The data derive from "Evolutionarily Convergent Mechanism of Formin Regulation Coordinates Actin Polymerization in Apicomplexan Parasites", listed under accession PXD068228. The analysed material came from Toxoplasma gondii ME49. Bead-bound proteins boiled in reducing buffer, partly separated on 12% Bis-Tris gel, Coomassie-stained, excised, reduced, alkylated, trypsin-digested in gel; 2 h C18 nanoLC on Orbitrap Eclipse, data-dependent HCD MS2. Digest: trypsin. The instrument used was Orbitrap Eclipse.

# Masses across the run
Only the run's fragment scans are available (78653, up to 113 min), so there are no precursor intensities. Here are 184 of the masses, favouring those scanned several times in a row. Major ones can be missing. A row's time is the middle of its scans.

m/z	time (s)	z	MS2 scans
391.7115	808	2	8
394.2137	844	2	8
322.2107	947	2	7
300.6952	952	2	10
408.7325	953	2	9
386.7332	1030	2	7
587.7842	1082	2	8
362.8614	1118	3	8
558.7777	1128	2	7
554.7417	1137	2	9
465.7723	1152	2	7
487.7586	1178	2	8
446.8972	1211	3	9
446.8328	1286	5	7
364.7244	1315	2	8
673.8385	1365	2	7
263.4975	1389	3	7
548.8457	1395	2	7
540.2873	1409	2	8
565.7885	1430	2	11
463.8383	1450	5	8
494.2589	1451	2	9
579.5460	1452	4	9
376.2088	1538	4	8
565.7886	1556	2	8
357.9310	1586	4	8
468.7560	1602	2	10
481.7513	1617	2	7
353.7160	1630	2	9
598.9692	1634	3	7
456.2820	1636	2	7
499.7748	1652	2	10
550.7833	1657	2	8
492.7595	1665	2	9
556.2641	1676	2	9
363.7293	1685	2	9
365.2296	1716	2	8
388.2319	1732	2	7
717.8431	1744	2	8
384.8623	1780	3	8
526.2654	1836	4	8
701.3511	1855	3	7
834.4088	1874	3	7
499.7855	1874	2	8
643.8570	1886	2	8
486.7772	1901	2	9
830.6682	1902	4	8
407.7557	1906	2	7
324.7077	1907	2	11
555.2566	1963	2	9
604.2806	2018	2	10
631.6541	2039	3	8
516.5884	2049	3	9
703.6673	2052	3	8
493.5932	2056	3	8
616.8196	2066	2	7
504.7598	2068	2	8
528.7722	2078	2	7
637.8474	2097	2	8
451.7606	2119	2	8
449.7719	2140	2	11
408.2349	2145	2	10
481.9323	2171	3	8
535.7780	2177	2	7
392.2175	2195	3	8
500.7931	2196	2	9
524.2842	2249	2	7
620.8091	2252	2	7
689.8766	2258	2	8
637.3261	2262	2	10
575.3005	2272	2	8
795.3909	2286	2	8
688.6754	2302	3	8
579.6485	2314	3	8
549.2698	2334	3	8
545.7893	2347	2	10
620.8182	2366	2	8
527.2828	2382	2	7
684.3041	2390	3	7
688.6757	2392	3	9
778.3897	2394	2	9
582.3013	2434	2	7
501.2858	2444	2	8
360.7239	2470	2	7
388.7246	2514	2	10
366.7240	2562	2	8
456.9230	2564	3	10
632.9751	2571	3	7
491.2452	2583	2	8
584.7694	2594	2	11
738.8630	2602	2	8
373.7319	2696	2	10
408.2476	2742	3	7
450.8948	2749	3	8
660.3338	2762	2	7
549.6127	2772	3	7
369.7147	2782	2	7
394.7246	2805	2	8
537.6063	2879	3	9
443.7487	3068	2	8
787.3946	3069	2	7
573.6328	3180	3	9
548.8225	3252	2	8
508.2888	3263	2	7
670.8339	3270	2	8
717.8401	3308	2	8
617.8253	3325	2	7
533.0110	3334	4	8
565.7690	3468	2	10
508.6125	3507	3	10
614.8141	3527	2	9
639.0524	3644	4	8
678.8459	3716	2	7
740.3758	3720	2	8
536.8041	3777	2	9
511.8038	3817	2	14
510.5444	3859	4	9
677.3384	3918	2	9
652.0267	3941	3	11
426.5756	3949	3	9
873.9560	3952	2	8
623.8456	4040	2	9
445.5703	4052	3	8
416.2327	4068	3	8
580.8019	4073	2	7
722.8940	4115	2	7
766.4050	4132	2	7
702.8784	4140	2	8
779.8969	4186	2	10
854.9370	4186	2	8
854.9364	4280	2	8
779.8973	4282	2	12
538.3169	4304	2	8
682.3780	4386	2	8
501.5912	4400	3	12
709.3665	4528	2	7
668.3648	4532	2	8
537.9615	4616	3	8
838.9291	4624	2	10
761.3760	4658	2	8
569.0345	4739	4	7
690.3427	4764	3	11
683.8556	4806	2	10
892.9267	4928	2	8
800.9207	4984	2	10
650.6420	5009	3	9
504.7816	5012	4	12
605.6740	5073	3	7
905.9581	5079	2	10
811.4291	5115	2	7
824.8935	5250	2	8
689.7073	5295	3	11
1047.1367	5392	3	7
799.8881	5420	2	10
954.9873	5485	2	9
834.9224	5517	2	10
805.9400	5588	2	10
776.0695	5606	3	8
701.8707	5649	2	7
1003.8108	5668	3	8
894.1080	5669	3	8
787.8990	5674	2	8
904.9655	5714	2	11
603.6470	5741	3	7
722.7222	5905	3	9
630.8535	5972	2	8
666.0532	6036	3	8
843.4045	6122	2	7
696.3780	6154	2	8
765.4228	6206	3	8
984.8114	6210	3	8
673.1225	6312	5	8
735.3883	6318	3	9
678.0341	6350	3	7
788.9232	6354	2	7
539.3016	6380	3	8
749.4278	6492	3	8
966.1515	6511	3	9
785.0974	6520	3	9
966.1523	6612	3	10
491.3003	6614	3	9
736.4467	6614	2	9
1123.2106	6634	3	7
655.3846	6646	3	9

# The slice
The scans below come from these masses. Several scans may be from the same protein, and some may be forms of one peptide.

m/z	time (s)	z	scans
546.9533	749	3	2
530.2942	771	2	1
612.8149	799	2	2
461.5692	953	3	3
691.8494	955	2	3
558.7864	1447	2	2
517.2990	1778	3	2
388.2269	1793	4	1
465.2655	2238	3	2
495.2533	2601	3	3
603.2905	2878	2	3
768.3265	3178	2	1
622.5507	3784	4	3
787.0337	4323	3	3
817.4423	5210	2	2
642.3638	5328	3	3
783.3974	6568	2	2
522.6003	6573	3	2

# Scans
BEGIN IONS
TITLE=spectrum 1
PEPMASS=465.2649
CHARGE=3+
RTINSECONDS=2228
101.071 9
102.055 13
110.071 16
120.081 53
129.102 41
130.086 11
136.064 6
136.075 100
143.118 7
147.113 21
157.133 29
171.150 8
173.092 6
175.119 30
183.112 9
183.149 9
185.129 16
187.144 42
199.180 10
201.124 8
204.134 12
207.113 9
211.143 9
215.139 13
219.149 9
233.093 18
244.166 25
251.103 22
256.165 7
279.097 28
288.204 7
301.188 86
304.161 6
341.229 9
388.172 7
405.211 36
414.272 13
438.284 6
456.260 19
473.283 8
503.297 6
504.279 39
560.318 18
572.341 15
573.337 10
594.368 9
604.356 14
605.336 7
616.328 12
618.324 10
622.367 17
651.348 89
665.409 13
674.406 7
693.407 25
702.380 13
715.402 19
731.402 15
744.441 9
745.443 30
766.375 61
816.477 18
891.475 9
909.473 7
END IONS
First choice: ALRPPSAESALPGK - near certain, 99%
Ion assignments:
102.055 imm. E
129.102 y1-H2O
130.086 y1-NH3
147.113 y1
157.133 a2
185.129 b2
204.134 y2
301.188 y3
341.229 b3
414.272 y4
438.284 b4
572.341 y6
604.356 b6-H2O
605.336 y12^2
622.367 b6
665.409 a7
693.407 b7
891.475 b9-H2O
909.473 b9
Looks chimeric with: IAALSGGIAR (2+), giving y1 175.119, b3 256.165, y5 473.283, y6 560.318, y8 744.441

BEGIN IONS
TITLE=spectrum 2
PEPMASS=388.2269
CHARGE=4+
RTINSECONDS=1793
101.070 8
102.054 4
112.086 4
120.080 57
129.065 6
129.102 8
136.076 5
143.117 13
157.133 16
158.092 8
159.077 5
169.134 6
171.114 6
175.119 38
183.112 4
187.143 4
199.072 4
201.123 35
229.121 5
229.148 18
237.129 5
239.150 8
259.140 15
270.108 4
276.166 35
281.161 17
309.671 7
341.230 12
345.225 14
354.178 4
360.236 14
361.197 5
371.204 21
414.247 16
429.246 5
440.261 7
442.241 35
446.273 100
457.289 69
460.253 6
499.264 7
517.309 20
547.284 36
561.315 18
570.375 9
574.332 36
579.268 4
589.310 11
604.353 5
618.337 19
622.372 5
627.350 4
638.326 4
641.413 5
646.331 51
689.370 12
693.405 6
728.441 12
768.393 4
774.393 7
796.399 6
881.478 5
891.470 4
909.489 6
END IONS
Relative to scan 1, the neutral mass is about 156.11 Da heavier. The peaks in common include scan 1's b3, b6, b7 and b9. Moved by the same mass: that scan's y2 to 360.236 (y3 here), y3 to 457.289 (y4 here), y4 to 570.375 (y5 here), y6 to 728.441 (y7 here).
First choice: ALRPPSAESALPGKR - near certain, 99%
Ion assignments:
102.054 imm. E
112.086 imm. R-NH3
157.133 a2
158.092 y1-NH3
175.119 y1
229.148 y4^2
341.230 b3
360.236 y3
429.246 y8^2
440.261 y4-NH3
457.289 y4
570.375 y5
604.353 b6-H2O
622.372 b6
641.413 y6
693.405 b7
728.441 y7
891.470 b9-H2O
909.489 b9

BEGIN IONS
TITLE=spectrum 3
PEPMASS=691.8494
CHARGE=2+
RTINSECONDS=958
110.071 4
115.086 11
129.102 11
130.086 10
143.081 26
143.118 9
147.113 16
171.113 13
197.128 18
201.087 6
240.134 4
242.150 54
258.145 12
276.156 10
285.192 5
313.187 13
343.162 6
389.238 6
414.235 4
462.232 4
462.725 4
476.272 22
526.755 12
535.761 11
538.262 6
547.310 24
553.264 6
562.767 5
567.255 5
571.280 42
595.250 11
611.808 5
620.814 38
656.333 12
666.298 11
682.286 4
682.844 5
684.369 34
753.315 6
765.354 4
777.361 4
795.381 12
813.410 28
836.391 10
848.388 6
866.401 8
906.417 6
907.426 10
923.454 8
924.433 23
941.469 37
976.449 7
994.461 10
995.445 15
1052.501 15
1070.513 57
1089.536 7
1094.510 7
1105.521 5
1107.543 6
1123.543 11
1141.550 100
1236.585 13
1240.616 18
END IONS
First choice: AAVAEQEHASLEK - near certain, 99%
Ion assignments:
110.071 imm. H
115.086 a2
129.102 y1-H2O
130.086 y1-NH3
143.081 b2
143.118 int. AV-CO
147.113 y1
171.113 int. AV
201.087 int. AE
242.150 b3
258.145 y2-H2O
276.156 y2
285.192 a4
313.187 b4
389.238 y3
462.232 y8-H2O^2
462.725 y8-NH3^2
476.272 y4
526.755 y9-H2O^2
535.761 y9^2
547.310 y5
553.264 b6-NH3
562.767 y10-NH3^2
571.280 y10^2
611.808 y11-H2O^2
620.814 y11^2
656.333 y12^2
682.844 prec-H2O^2
684.369 y6
813.410 y7
836.391 b8
907.426 b9
923.454 y8-H2O
941.469 y8
976.449 b10-H2O
994.461 b10
1052.501 y9-H2O
1070.513 y9
1089.536 b11-H2O
1107.543 b11
1123.543 y10-H2O
1141.550 y10
1236.585 b12
1240.616 y11

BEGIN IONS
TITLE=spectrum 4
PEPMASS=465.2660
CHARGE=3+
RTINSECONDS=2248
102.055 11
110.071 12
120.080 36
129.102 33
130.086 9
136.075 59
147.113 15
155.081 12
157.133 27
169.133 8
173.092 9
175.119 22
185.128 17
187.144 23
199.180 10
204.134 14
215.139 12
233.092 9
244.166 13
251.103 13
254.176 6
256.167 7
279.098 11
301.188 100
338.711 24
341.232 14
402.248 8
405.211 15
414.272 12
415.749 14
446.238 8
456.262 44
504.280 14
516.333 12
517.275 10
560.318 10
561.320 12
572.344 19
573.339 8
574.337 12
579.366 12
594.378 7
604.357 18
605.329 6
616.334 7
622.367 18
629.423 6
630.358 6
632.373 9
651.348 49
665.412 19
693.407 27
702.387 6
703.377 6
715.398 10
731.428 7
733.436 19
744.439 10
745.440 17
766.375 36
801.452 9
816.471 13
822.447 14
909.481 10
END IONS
Same precursor as scan 1 and at about the same time. The peaks in common include that scan's b7, b9, y1, y2, y3, y4, y6 and y12^2.
First choice: ALRPPSAESALPGK - near certain, 99%
Ion assignments:
102.055 imm. E
129.102 y1-H2O
130.086 y1-NH3
147.113 y1
157.133 a2
185.128 b2
204.134 y2
301.188 y3
341.232 b3
414.272 y4
446.238 b9-H2O^2
572.344 y6
604.357 b6-H2O
605.329 y12^2
622.367 b6
665.412 a7
693.407 b7
822.447 b8
909.481 b9

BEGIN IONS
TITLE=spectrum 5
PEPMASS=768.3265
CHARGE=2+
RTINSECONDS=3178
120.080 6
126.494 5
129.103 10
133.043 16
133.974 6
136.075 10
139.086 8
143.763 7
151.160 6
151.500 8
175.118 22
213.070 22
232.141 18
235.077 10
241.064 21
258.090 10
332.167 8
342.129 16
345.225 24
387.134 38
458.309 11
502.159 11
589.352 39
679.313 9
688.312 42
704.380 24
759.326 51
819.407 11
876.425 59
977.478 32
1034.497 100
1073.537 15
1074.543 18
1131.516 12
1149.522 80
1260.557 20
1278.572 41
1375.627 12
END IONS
First choice: C(+57.02)PEDGTGDDMILGR - near certain, 99%
Ion assignments:
133.043 a1
175.118 y1
232.141 y2
258.090 b2
342.129 int. PED
345.225 y3
387.134 b3
458.309 y4
502.159 b4
589.352 y5
679.313 y13-H2O^2
688.312 y13^2
704.380 y6
759.326 prec-H2O^2
819.407 y7
876.425 y8
977.478 y9
1034.497 y10
1131.516 y11-H2O
1149.522 y11
1260.557 y12-H2O
1278.572 y12
1375.627 y13

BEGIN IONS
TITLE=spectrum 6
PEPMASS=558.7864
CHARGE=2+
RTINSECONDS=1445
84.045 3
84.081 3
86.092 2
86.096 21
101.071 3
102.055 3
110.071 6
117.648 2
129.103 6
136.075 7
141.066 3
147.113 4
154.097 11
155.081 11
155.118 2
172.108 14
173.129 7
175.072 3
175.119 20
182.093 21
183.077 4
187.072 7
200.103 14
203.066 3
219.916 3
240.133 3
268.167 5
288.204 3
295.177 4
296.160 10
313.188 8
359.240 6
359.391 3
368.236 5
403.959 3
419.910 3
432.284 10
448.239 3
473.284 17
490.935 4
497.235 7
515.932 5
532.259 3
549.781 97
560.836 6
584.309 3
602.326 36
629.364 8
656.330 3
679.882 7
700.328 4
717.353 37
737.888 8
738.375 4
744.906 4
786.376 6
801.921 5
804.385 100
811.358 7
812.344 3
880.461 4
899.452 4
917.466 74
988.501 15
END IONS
First choice: QALSDENAIR - near certain, 99%
Ion assignments:
84.045 imm. E-H2O
86.096 imm. L/I
101.071 a1
102.055 imm. E
172.108 a2
175.072 int. SD-CO
175.119 y1
182.093 b2-H2O
183.077 b2-NH3
200.103 b2
203.066 int. SD
288.204 y2
295.177 b3-H2O
296.160 b3-NH3
313.188 b3
359.240 y3
473.284 y4
497.235 b5-H2O
549.781 prec-H2O^2
584.309 y5-H2O
602.326 y5
700.328 y6-NH3
717.353 y6
786.376 y7-H2O
804.385 y7
811.358 b8-H2O
812.344 b8-NH3
899.452 y8-H2O
917.466 y8
988.501 y9

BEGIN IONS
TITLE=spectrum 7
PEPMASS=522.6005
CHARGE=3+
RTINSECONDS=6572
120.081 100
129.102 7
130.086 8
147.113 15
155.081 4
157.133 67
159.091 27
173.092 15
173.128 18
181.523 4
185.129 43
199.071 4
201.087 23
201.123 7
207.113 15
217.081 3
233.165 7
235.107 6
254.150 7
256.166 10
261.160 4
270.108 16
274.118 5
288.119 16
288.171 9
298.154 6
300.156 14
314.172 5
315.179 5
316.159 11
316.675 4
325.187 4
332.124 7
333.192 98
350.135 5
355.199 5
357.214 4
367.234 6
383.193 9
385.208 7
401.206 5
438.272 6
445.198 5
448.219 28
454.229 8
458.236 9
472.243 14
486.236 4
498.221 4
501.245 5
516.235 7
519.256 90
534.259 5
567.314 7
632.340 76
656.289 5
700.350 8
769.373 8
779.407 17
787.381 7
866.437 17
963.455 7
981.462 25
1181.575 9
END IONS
First choice: ALAESIDSFLADWK - near certain, 99%
Ion assignments:
120.081 imm. F
129.102 y1-H2O
130.086 y1-NH3
147.113 y1
157.133 a2
159.091 imm. W
173.092 int. AE-CO
173.128 int. SI-CO
185.129 b2
199.071 int. ES-H2O
201.087 int. AE
201.123 int. SI
207.113 int. SF-CO
217.081 int. ES
233.165 int. FL-CO
235.107 int. SF
256.166 b3
261.160 int. FL
270.108 int. AES-H2O
288.119 int. AES
300.156 int. LAD
314.172 int. LAE
315.179 y2-H2O
316.675 y5^2
332.124 int. DSF-H2O
333.192 y2
350.135 int. DSF
357.214 a4
385.208 b4
401.206 int. LAES
448.219 y3
454.229 b5-H2O
472.243 b5
486.236 int. LADW
501.245 y4-H2O
519.256 y4
567.314 b6-H2O
632.340 y5
700.350 b7
769.373 b8-H2O
779.407 y6
787.381 b8
866.437 y7
963.455 y8-H2O
981.462 y8
1181.575 y10

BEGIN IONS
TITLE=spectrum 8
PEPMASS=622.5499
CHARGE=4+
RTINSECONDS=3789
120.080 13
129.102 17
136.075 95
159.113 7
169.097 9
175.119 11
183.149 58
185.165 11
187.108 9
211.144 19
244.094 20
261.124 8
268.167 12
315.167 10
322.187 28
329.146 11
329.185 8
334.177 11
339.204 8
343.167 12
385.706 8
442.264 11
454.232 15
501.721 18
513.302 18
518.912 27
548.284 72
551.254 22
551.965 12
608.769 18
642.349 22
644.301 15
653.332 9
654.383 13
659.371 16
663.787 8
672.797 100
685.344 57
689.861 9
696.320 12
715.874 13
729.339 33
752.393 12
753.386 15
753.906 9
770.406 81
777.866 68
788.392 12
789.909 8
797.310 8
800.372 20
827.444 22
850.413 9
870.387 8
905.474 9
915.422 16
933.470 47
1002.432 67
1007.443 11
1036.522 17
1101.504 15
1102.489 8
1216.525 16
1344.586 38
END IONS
First choice: KEALAEQYPIGADVSDDHPEFR - near certain, 99%
Ion assignments:
120.080 imm. F
136.075 imm. Y
159.113 int. VS-CO
169.097 int. VS-H2O
175.119 y1
183.149 int. PI-CO
187.108 int. VS
211.144 int. PI
244.094 int. GAD
261.124 int. YP
268.167 int. PIG
322.187 y2
329.146 int. AEQ
329.185 b3
339.204 int. PIGA
385.706 b7^2
442.264 b4
454.232 int. PIGAD
501.721 y8^2
513.302 b5
518.912 y14^3
548.284 y4
551.254 y9^2
608.769 y10^2
642.349 b6
663.787 y12-H2O^2
672.797 y12^2
685.344 y5
729.339 y13^2
752.393 b7-H2O
753.386 b7-NH3
770.406 b7
777.866 y14^2
800.372 y6
905.474 a8
933.470 b8
1002.432 y8
1101.504 y9
1216.525 y10
1344.586 y12

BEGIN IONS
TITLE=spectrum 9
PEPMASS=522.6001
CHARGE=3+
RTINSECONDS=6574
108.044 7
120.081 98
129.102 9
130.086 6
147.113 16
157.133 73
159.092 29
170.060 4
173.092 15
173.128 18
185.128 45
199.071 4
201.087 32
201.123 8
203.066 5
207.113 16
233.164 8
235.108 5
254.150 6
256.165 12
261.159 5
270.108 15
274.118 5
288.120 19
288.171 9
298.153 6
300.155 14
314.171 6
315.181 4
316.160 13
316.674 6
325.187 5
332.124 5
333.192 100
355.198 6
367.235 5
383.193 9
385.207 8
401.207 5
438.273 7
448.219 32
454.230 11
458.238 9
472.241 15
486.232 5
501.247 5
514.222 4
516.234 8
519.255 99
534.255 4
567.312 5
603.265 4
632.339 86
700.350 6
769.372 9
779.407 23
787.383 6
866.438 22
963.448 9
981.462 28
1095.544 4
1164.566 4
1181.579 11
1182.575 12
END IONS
Same precursor as scan 7 and at about the same time. Recurring here: scan 7's y3, y4, y5, y5^2, y6, y7, y8 and y10.
First choice: ALAESIDSFLADWK - near certain, 99%
Ion assignments:
120.081 imm. F
129.102 y1-H2O
130.086 y1-NH3
147.113 y1
157.133 a2
159.092 imm. W
173.092 int. AE-CO
173.128 int. SI-CO
185.128 b2
201.087 int. AE
201.123 int. SI
203.066 int. DS
207.113 int. SF-CO
233.164 int. FL-CO
235.108 int. SF
256.165 b3
261.159 int. FL
270.108 int. AES-H2O
288.120 int. AES
300.155 int. LAD
314.171 int. LAE
315.181 y2-H2O
316.674 y5^2
333.192 y2
385.207 b4
448.219 y3
454.230 b5-H2O
472.241 b5
486.232 int. LADW
501.247 y4-H2O
519.255 y4
567.312 b6-H2O
632.339 y5
700.350 b7
769.372 b8-H2O
779.407 y6
787.383 b8
866.438 y7
963.448 y8-H2O
981.462 y8
1164.566 y10-NH3
1181.579 y10
1182.575 y10 13C

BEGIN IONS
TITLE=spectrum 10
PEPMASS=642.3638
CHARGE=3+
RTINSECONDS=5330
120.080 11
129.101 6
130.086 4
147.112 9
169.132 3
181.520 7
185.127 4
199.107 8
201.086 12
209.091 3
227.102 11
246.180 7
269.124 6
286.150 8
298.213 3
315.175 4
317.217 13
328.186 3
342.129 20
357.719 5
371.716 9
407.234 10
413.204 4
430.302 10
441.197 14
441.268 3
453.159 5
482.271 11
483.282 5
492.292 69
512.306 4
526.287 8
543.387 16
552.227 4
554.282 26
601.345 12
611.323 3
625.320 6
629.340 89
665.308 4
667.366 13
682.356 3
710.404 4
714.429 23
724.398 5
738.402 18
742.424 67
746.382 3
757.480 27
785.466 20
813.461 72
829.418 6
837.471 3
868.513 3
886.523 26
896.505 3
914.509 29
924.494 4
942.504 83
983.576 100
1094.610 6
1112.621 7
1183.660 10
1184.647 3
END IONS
First choice: ERPVFIAEPEDVLIAVK - near certain, 99%
Ion assignments:
120.080 imm. F
129.101 y1-H2O
130.086 y1-NH3
147.112 y1
185.127 int. IA
199.107 int. EP-CO
201.086 int. AE
209.091 int. EP-H2O
227.102 int. EP
246.180 y2
269.124 b2-NH3
286.150 b2
298.213 int. LIA
315.175 b5^2
317.217 y3
328.186 int. DVL
342.129 int. PED
371.716 b6^2
407.234 b7^2
430.302 y4
441.197 int. PEDV
441.268 int. DVLI
482.271 b4
483.282 y9-H2O^2
492.292 y9^2
543.387 y5
554.282 int. PEDVL
601.345 a5
611.323 b5-H2O
629.340 b5
667.366 int. PEDVLI
714.429 a6
742.424 b6
757.480 y7
785.466 a7
813.461 b7
868.513 y8-H2O
886.523 y8
914.509 a8
924.494 b8-H2O
942.504 b8
983.576 y9
1094.610 y10-H2O
1112.621 y10
1183.660 y11

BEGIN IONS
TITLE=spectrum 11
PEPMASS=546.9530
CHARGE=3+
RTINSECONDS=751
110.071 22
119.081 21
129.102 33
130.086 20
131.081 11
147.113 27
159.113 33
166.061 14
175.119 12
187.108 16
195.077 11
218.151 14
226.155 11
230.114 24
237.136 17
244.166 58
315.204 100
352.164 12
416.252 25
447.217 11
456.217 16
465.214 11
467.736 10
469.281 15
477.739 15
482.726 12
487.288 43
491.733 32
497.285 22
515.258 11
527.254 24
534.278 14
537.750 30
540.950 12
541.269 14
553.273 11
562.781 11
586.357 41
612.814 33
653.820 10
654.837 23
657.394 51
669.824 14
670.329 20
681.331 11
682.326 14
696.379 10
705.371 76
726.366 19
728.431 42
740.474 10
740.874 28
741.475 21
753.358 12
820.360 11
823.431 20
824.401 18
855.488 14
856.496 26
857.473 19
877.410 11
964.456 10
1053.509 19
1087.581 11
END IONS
First choice: TQGKHETEAAVATPAK - near certain, 99%
Ion assignments:
110.071 imm. H
129.102 y1-H2O
130.086 y1-NH3
147.113 y1
218.151 y2
230.114 b2
315.204 y3
416.252 y4
447.217 b8-H2O^2
456.217 b8^2
469.281 y5-H2O
482.726 b9-H2O^2
487.288 y5
491.733 b9^2
527.254 b10^2
534.278 b5-H2O
540.950 prec-H2O^3
541.269 prec-NH3^3
586.357 y6
612.814 y12^2
653.820 b13-H2O^2
657.394 y7
681.331 b6
696.379 y14-H2O^2
705.371 y14^2
728.431 y8
857.473 y9
964.456 b9-H2O
1053.509 b10
1087.581 y11

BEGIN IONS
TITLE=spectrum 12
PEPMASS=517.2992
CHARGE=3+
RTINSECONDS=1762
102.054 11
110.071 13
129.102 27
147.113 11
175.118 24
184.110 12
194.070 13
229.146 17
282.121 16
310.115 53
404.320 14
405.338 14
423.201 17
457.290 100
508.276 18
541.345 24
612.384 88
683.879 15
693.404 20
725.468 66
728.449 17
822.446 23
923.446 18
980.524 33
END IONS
Same neutral mass as scan 2, in a different charge state. Shared peaks include that scan's b7, y1, y4, y4^2 and y7.
First choice: ALRPPSAESALPGKR - very likely, 90%
Ion assignments:
102.054 imm. E
175.118 y1
229.146 y4^2
457.290 y4
508.276 y10^2
693.404 b7
728.449 y7
822.446 b8
980.524 b10

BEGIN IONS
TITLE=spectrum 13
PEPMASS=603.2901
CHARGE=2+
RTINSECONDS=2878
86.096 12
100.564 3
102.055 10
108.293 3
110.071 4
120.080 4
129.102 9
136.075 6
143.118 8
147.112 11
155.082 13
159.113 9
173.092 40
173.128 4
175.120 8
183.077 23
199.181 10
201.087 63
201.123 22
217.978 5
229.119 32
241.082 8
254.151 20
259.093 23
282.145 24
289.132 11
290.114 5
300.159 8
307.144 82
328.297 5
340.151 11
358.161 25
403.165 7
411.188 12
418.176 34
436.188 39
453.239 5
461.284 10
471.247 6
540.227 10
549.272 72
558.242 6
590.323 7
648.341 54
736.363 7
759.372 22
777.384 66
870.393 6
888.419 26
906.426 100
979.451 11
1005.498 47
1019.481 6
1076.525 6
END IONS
First choice: EAVEEVLEC(+57.02)K - near certain, 99%
Ion assignments:
86.096 imm. L/I
102.055 a1
129.102 y1-H2O
147.112 y1
173.092 a2
183.077 b2-H2O
201.087 b2
201.123 int. VE-CO
229.119 int. VE
241.082 int. EE-H2O
259.093 int. EE
282.145 b3-H2O
289.132 y2-H2O
290.114 y2-NH3
300.159 b3
307.144 y2
340.151 int. VEE-H2O
358.161 int. VEE
403.165 int. LEC(+57.02)
411.188 b4-H2O
418.176 y3-H2O
436.188 y3
471.247 int. EEVL
540.227 b5-H2O
549.272 y4
558.242 b5
648.341 y5
759.372 y6-H2O
777.384 y6
888.419 y7-H2O
906.426 y7
1005.498 y8
1076.525 y9

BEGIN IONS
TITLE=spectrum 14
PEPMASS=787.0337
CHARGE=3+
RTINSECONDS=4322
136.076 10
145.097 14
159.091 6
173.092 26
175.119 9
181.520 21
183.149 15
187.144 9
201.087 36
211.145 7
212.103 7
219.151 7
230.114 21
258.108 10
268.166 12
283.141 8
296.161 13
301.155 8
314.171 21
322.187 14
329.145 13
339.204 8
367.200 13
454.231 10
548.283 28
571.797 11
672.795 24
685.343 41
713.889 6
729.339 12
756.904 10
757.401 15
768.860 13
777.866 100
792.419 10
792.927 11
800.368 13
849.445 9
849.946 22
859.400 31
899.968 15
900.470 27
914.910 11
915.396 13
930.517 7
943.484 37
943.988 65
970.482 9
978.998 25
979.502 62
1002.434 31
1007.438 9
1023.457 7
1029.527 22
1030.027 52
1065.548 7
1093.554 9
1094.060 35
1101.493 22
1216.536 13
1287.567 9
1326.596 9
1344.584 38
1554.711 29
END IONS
Relative to scan 8, this peptide measures about 128.09 Da lighter. Shared peaks include that scan's y6, y8, y9, y10, y12, y12^2, y13^2 and y14^2. Shifted by that mass: scan 8's b4 to 314.171 (b3 here).
First choice: EALAEQYPIGADVSDDHPEFR - near certain, 99%
Ion assignments:
136.076 imm. Y
173.092 a2
175.119 y1
183.149 int. PI-CO
201.087 b2
211.145 int. PI
230.114 int. EQ-CO
258.108 int. EQ
268.166 int. PIG
296.161 b3-H2O
314.171 b3
322.187 y2
329.145 int. AEQ
339.204 int. PIGA
367.200 b4-H2O
454.231 int. PIGAD
548.283 y4
672.795 y12^2
685.343 y5
729.339 y13^2
768.860 y14-H2O^2
777.866 y14^2
800.368 y6
859.400 y15^2
914.910 y16-NH3^2
915.396 y7
1002.434 y8
1023.457 y18^2
1101.493 y9
1216.536 y10
1287.567 y11
1344.584 y12
1554.711 y14

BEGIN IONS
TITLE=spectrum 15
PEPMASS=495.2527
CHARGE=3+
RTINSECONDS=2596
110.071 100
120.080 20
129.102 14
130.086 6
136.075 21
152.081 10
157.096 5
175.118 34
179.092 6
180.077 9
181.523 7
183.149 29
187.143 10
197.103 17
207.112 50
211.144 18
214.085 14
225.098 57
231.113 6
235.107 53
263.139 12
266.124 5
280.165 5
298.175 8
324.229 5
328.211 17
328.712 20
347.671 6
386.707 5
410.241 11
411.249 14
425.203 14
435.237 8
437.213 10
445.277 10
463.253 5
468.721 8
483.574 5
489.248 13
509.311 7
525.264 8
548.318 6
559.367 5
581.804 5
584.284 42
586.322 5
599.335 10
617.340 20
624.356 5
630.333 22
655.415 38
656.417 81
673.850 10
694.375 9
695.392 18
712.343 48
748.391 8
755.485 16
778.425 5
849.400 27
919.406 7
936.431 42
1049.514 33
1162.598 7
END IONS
First choice: HSPILSHQFFDR - near certain, 99%
Ion assignments:
110.071 imm. H
120.080 imm. F
175.118 y1
183.149 int. PI-CO
197.103 a2
211.144 int. PI
225.098 b2
266.124 int. HQ
280.165 int. SPI-H2O
298.175 int. SPI
324.229 int. PIL
347.671 y5-H2O^2
386.707 b7^2
425.203 y6^2
435.237 b4
437.213 y3
468.721 y7^2
489.248 prec-H2O^3
525.264 y8^2
548.318 b5
581.804 y9^2
584.284 y4
617.340 b6-H2O
630.333 y10^2
673.850 y11^2
712.343 y5
849.400 y6
919.406 y7-NH3
936.431 y7
1049.514 y8
1162.598 y9

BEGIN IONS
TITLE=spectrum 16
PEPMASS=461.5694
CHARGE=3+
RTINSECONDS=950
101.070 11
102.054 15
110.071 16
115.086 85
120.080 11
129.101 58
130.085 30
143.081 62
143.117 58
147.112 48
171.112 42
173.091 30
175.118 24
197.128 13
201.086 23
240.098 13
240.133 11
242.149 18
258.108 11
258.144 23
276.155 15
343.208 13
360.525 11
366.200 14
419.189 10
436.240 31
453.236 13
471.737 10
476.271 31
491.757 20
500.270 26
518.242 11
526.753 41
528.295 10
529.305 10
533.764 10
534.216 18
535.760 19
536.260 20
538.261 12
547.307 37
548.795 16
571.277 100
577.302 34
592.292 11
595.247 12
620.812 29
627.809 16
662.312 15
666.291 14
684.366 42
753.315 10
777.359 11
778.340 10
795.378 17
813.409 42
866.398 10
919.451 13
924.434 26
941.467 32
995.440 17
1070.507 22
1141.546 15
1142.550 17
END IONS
Same neutral mass as scan 3, at another charge and at about the same time. Recurring here: that scan's y6, y7, y8, y9, y9^2, y10, y10^2 and y11^2.
First choice: AAVAEQEHASLEK - near certain, 99%
Ion assignments:
101.070 imm. Q
102.054 imm. E
110.071 imm. H
115.086 a2
129.101 y1-H2O
130.085 y1-NH3
143.081 b2
143.117 int. AV-CO
147.112 y1
171.112 int. AV
173.091 int. AE-CO
201.086 int. AE
240.098 int. EQ-H2O
242.149 b3
258.108 int. EQ
258.144 y2-H2O
276.155 y2
476.271 y4
526.753 y9-H2O^2
535.760 y9^2
536.260 y9^2 13C
547.307 y5
571.277 y10^2
620.812 y11^2
684.366 y6
813.409 y7
924.434 y8-NH3
941.467 y8
1070.507 y9
1141.546 y10
1142.550 y10 13C

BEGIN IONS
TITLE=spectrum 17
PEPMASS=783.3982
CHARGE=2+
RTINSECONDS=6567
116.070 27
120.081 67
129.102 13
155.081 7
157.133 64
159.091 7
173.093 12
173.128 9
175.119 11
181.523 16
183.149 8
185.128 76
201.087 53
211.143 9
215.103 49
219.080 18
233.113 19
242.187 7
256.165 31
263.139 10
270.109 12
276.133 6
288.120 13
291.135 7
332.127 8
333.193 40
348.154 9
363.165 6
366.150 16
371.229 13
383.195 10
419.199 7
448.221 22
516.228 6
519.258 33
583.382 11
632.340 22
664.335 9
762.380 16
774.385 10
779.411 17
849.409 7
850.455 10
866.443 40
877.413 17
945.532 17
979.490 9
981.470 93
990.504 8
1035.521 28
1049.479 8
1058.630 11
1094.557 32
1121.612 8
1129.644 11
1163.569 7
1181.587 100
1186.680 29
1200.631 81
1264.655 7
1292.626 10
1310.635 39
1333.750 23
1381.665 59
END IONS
The same neutral mass as scan 7, at another charge and at about the same time. Shared peaks include that scan's y2, y3, y4, y5, y6, y7, y8 and y10.
First choice: ALAESIDSFLADWK - near certain, 99%
Ion assignments:
120.081 imm. F
129.102 y1-H2O
157.133 a2
159.091 imm. W
173.093 int. AE-CO
185.128 b2
201.087 int. AE
256.165 b3
270.109 int. AES-H2O
288.120 int. AES
333.193 y2
448.221 y3
519.258 y4
632.340 y5
762.380 y6-NH3
779.411 y6
849.409 y7-NH3
866.443 y7
981.470 y8
1094.557 y9
1163.569 y10-H2O
1181.587 y10
1292.626 y11-H2O
1310.635 y11
1381.665 y12

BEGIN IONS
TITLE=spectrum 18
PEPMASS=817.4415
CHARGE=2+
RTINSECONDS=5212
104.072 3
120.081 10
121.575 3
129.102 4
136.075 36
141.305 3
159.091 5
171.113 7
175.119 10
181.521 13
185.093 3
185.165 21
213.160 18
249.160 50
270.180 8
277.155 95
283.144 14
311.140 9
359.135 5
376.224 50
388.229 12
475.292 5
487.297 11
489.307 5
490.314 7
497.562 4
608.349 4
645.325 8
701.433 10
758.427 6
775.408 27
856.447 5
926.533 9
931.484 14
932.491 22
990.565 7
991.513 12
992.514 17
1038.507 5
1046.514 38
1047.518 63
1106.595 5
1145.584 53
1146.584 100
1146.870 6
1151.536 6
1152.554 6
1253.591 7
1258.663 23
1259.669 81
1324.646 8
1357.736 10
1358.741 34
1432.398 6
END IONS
First choice: YLVIVDDDTLVNVR - near certain, 99%
Ion assignments:
136.075 imm. Y
175.119 y1
185.165 int. LV-CO
213.160 int. LV
249.160 a2
277.155 b2
376.224 b3
388.229 y3
487.297 y4
489.307 b4
701.433 y6
931.484 y8
1046.514 y9
1145.584 y10
1258.663 y11
1357.736 y12

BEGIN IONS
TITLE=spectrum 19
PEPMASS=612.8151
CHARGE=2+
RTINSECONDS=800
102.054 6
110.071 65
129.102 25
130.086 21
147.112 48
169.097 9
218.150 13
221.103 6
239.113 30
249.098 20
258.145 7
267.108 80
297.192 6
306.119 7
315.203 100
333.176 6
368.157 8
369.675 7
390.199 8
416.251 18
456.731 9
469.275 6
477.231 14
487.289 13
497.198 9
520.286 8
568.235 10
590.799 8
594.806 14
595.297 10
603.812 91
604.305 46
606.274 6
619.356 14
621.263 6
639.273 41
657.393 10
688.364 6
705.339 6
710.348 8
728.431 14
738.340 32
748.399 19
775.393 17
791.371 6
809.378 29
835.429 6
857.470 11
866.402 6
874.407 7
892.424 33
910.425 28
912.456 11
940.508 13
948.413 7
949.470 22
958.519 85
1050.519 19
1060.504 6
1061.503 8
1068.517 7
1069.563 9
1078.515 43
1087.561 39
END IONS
Against scan 11, the neutral mass is about 414.22 Da lighter. The peaks in common include scan 11's y2, y3, y4, y5, y7, y8, y9 and y11. Moved by the same mass: that scan's b6 to 267.108 (b2 here), b10 to 639.273 (b6 here).
First choice: HETEAAVATPAK - near certain, 99%
Ion assignments:
102.054 imm. E
110.071 imm. H
129.102 y1-H2O
130.086 y1-NH3
147.112 y1
169.097 int. PA
218.150 y2
239.113 a2
249.098 b2-H2O
267.108 b2
297.192 y3-H2O
315.203 y3
368.157 b3
369.675 b7^2
416.251 y4
469.275 y5-H2O
487.289 y5
497.198 b4
568.235 b5
603.812 prec-H2O^2
604.305 prec-NH3^2
621.263 b6-H2O
639.273 b6
657.393 y7
710.348 a7
728.431 y8
738.340 b7
791.371 b8-H2O
809.378 b8
857.470 y9
910.425 b9
940.508 y10-H2O
958.519 y10
1050.519 a11
1060.504 b11-H2O
1061.503 b11-H2O 13C
1078.515 b11
1087.561 y11

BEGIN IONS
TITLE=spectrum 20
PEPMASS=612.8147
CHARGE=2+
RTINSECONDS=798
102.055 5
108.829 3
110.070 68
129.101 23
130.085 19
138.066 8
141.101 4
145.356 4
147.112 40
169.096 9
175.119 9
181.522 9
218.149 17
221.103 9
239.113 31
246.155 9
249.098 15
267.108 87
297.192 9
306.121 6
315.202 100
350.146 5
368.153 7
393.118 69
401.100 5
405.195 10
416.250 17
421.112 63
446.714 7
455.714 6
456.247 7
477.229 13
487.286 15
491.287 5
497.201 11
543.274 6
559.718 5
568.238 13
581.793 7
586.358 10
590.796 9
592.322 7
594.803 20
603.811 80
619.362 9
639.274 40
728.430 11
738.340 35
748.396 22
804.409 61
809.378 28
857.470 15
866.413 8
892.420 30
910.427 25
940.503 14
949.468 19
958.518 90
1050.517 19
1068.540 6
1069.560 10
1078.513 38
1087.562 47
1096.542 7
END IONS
Same precursor as scan 19 and at about the same time. Shared peaks include scan 19's y2, y3, y4, y5, y8, y9, y10 and y11.
First choice: HETEAAVATPAK - near certain, 99%
Ion assignments:
102.055 imm. E
110.070 imm. H
129.101 y1-H2O
130.085 y1-NH3
141.101 int. PA-CO
147.112 y1
169.096 int. PA
218.149 y2
239.113 a2
249.098 b2-H2O
267.108 b2
297.192 y3-H2O
315.202 y3
350.146 b3-H2O
368.153 b3
405.195 b8^2
416.250 y4
446.714 b9-H2O^2
455.714 b9^2
487.286 y5
497.201 b4
568.238 b5
586.358 y6
603.811 prec-H2O^2
639.274 b6
728.430 y8
738.340 b7
809.378 b8
857.470 y9
892.420 b9-H2O
910.427 b9
940.503 y10-H2O
958.518 y10
1050.517 a11
1069.560 y11-H2O
1078.513 b11
1087.562 y11

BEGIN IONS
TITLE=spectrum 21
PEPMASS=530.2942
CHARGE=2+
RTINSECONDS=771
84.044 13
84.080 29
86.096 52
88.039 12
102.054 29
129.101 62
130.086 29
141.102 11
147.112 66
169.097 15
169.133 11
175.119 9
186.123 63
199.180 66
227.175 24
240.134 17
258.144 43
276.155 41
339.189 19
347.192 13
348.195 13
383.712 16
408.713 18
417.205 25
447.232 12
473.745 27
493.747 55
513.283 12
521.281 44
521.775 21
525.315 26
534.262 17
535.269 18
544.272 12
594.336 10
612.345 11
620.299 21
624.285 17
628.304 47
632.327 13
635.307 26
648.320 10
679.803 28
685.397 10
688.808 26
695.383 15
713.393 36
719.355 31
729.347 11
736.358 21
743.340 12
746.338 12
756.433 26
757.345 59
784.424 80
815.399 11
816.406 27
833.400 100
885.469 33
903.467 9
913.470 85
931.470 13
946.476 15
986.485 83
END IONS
First choice: RSPALSTAEK - near certain, 99%
Ion assignments:
84.044 imm. E-H2O
84.080 imm. K-NH3
86.096 imm. L/I
102.054 imm. E
129.101 y1-H2O
130.086 y1-NH3
147.112 y1
258.144 y2-H2O
276.155 y2
347.192 y3
348.195 b7-H2O^2
383.712 b8-H2O^2
521.281 prec-H2O^2
521.775 prec-NH3^2
525.315 b5
535.269 y5
594.336 b6-H2O
612.345 b6
685.397 a7
695.383 b7-H2O
713.393 b7
756.433 a8
784.424 b8
885.469 y9-H2O
903.467 y9
913.470 b9

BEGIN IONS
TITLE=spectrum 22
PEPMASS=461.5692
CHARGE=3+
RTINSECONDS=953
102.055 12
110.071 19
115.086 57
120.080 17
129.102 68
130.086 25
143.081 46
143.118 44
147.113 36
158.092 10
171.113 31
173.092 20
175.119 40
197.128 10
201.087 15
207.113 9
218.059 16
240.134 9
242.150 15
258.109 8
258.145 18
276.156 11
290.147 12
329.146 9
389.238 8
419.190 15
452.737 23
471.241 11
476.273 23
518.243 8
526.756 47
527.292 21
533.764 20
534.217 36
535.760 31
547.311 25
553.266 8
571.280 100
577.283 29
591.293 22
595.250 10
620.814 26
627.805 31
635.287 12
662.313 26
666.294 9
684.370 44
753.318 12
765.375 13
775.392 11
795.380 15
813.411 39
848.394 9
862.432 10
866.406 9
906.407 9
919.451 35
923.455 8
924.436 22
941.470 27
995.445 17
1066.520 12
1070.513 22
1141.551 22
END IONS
The same precursor as scan 16 and at about the same time. Shared peaks include scan 16's y6, y7, y8, y9, y9^2, y10, y10^2 and y11^2.
First choice: AAVAEQEHASLEK - near certain, 99%
Ion assignments:
102.055 imm. E
110.071 imm. H
115.086 a2
129.102 y1-H2O
130.086 y1-NH3
143.081 b2
143.118 int. AV-CO
147.113 y1
171.113 int. AV
173.092 int. AE-CO
201.087 int. AE
242.150 b3
258.109 int. EQ
258.145 y2-H2O
276.156 y2
329.146 int. AEQ
389.238 y3
471.241 y8^2
476.273 y4
526.756 y9-H2O^2
535.760 y9^2
547.311 y5
553.266 b6-NH3
571.280 y10^2
620.814 y11^2
684.370 y6
813.411 y7
923.455 y8-H2O
924.436 y8-NH3
941.470 y8
1070.513 y9
1141.551 y10

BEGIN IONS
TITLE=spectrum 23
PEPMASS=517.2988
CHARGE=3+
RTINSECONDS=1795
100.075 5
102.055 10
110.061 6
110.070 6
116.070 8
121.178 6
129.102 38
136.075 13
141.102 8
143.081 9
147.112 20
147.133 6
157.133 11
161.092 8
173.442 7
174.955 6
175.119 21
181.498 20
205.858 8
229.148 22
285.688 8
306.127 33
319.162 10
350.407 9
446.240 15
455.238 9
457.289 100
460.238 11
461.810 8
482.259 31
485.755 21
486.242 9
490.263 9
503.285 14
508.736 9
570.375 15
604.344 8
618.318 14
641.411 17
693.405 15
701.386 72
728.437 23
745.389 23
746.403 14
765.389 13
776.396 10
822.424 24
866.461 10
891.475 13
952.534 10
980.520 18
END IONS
The same precursor as scan 12. The peaks in common include scan 12's b7, b10, y1, y4, y4^2 and y7.
First choice: ALRPPSAESALPGKR - very likely, 90%
Ion assignments:
102.055 imm. E
157.133 a2
175.119 y1
229.148 y4^2
285.688 y5^2
446.240 b9-H2O^2
455.238 b9^2
457.289 y4
570.375 y5
641.411 y6
693.405 b7
728.437 y7
891.475 b9-H2O
980.520 b10

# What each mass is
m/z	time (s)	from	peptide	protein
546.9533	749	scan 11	TQGKHETEAAVATPAK	N-acetylgalactosaminide beta-1,3-galactosyltransferase (S8FAQ9)
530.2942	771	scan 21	RSPALSTAEK	N-acetylgalactosaminide beta-1,3-galactosyltransferase (S8FAQ9)
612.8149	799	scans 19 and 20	HETEAAVATPAK	N-acetylgalactosaminide beta-1,3-galactosyltransferase (S8FAQ9)
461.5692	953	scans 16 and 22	AAVAEQEHASLEK	N-acetylgalactosaminide beta-1,3-galactosyltransferase (S8FAQ9)
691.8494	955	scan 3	AAVAEQEHASLEK	N-acetylgalactosaminide beta-1,3-galactosyltransferase (S8FAQ9)
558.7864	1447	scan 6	QALSDENAIR	N-acetylgalactosaminide beta-1,3-galactosyltransferase (S8FAQ9)
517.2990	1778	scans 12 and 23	ALRPPSAESALPGKR	N-acetylgalactosaminide beta-1,3-galactosyltransferase (S8FAQ9)
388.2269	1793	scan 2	ALRPPSAESALPGKR	N-acetylgalactosaminide beta-1,3-galactosyltransferase (S8FAQ9)
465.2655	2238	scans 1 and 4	ALRPPSAESALPGK	N-acetylgalactosaminide beta-1,3-galactosyltransferase (S8FAQ9)
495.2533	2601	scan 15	HSPILSHQFFDR	N-acetylgalactosaminide beta-1,3-galactosyltransferase (S8FAQ9)
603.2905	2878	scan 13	EAVEEVLEC(+57.02)K	N-acetylgalactosaminide beta-1,3-galactosyltransferase (S8FAQ9)
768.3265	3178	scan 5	C(+57.02)PEDGTGDDMILGR	N-acetylgalactosaminide beta-1,3-galactosyltransferase (S8FAQ9)
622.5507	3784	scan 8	KEALAEQYPIGADVSDDHPEFR	N-acetylgalactosaminide beta-1,3-galactosyltransferase (S8FAQ9)
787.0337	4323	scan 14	EALAEQYPIGADVSDDHPEFR	N-acetylgalactosaminide beta-1,3-galactosyltransferase (S8FAQ9)
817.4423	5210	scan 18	YLVIVDDDTLVNVR	N-acetylgalactosaminide beta-1,3-galactosyltransferase (S8FAQ9)
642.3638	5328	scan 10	ERPVFIAEPEDVLIAVK	N-acetylgalactosaminide beta-1,3-galactosyltransferase (S8FAQ9)
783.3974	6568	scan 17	ALAESIDSFLADWK	N-acetylgalactosaminide beta-1,3-galactosyltransferase (S8FAQ9)
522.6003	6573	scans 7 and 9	ALAESIDSFLADWK	N-acetylgalactosaminide beta-1,3-galactosyltransferase (S8FAQ9)

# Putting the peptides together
- Scans 1, 2, 3, 4, 5, 6, 7, 8, 9, 10, 11, 12, 13, 14, 15, 16, 17, 18, 19, 20, 21, 22 and 23: 15 peptides of N-acetylgalactosaminide beta-1,3-galactosyltransferase (TGME49_239752, S8FAQ9). These scans cover residues 329-338, 353-364, 376-397, 406-422, 464-476, 534-547, 569-578, 586-599, 603-617, 635-650, 718-727 and 731-744 of its 905 residues.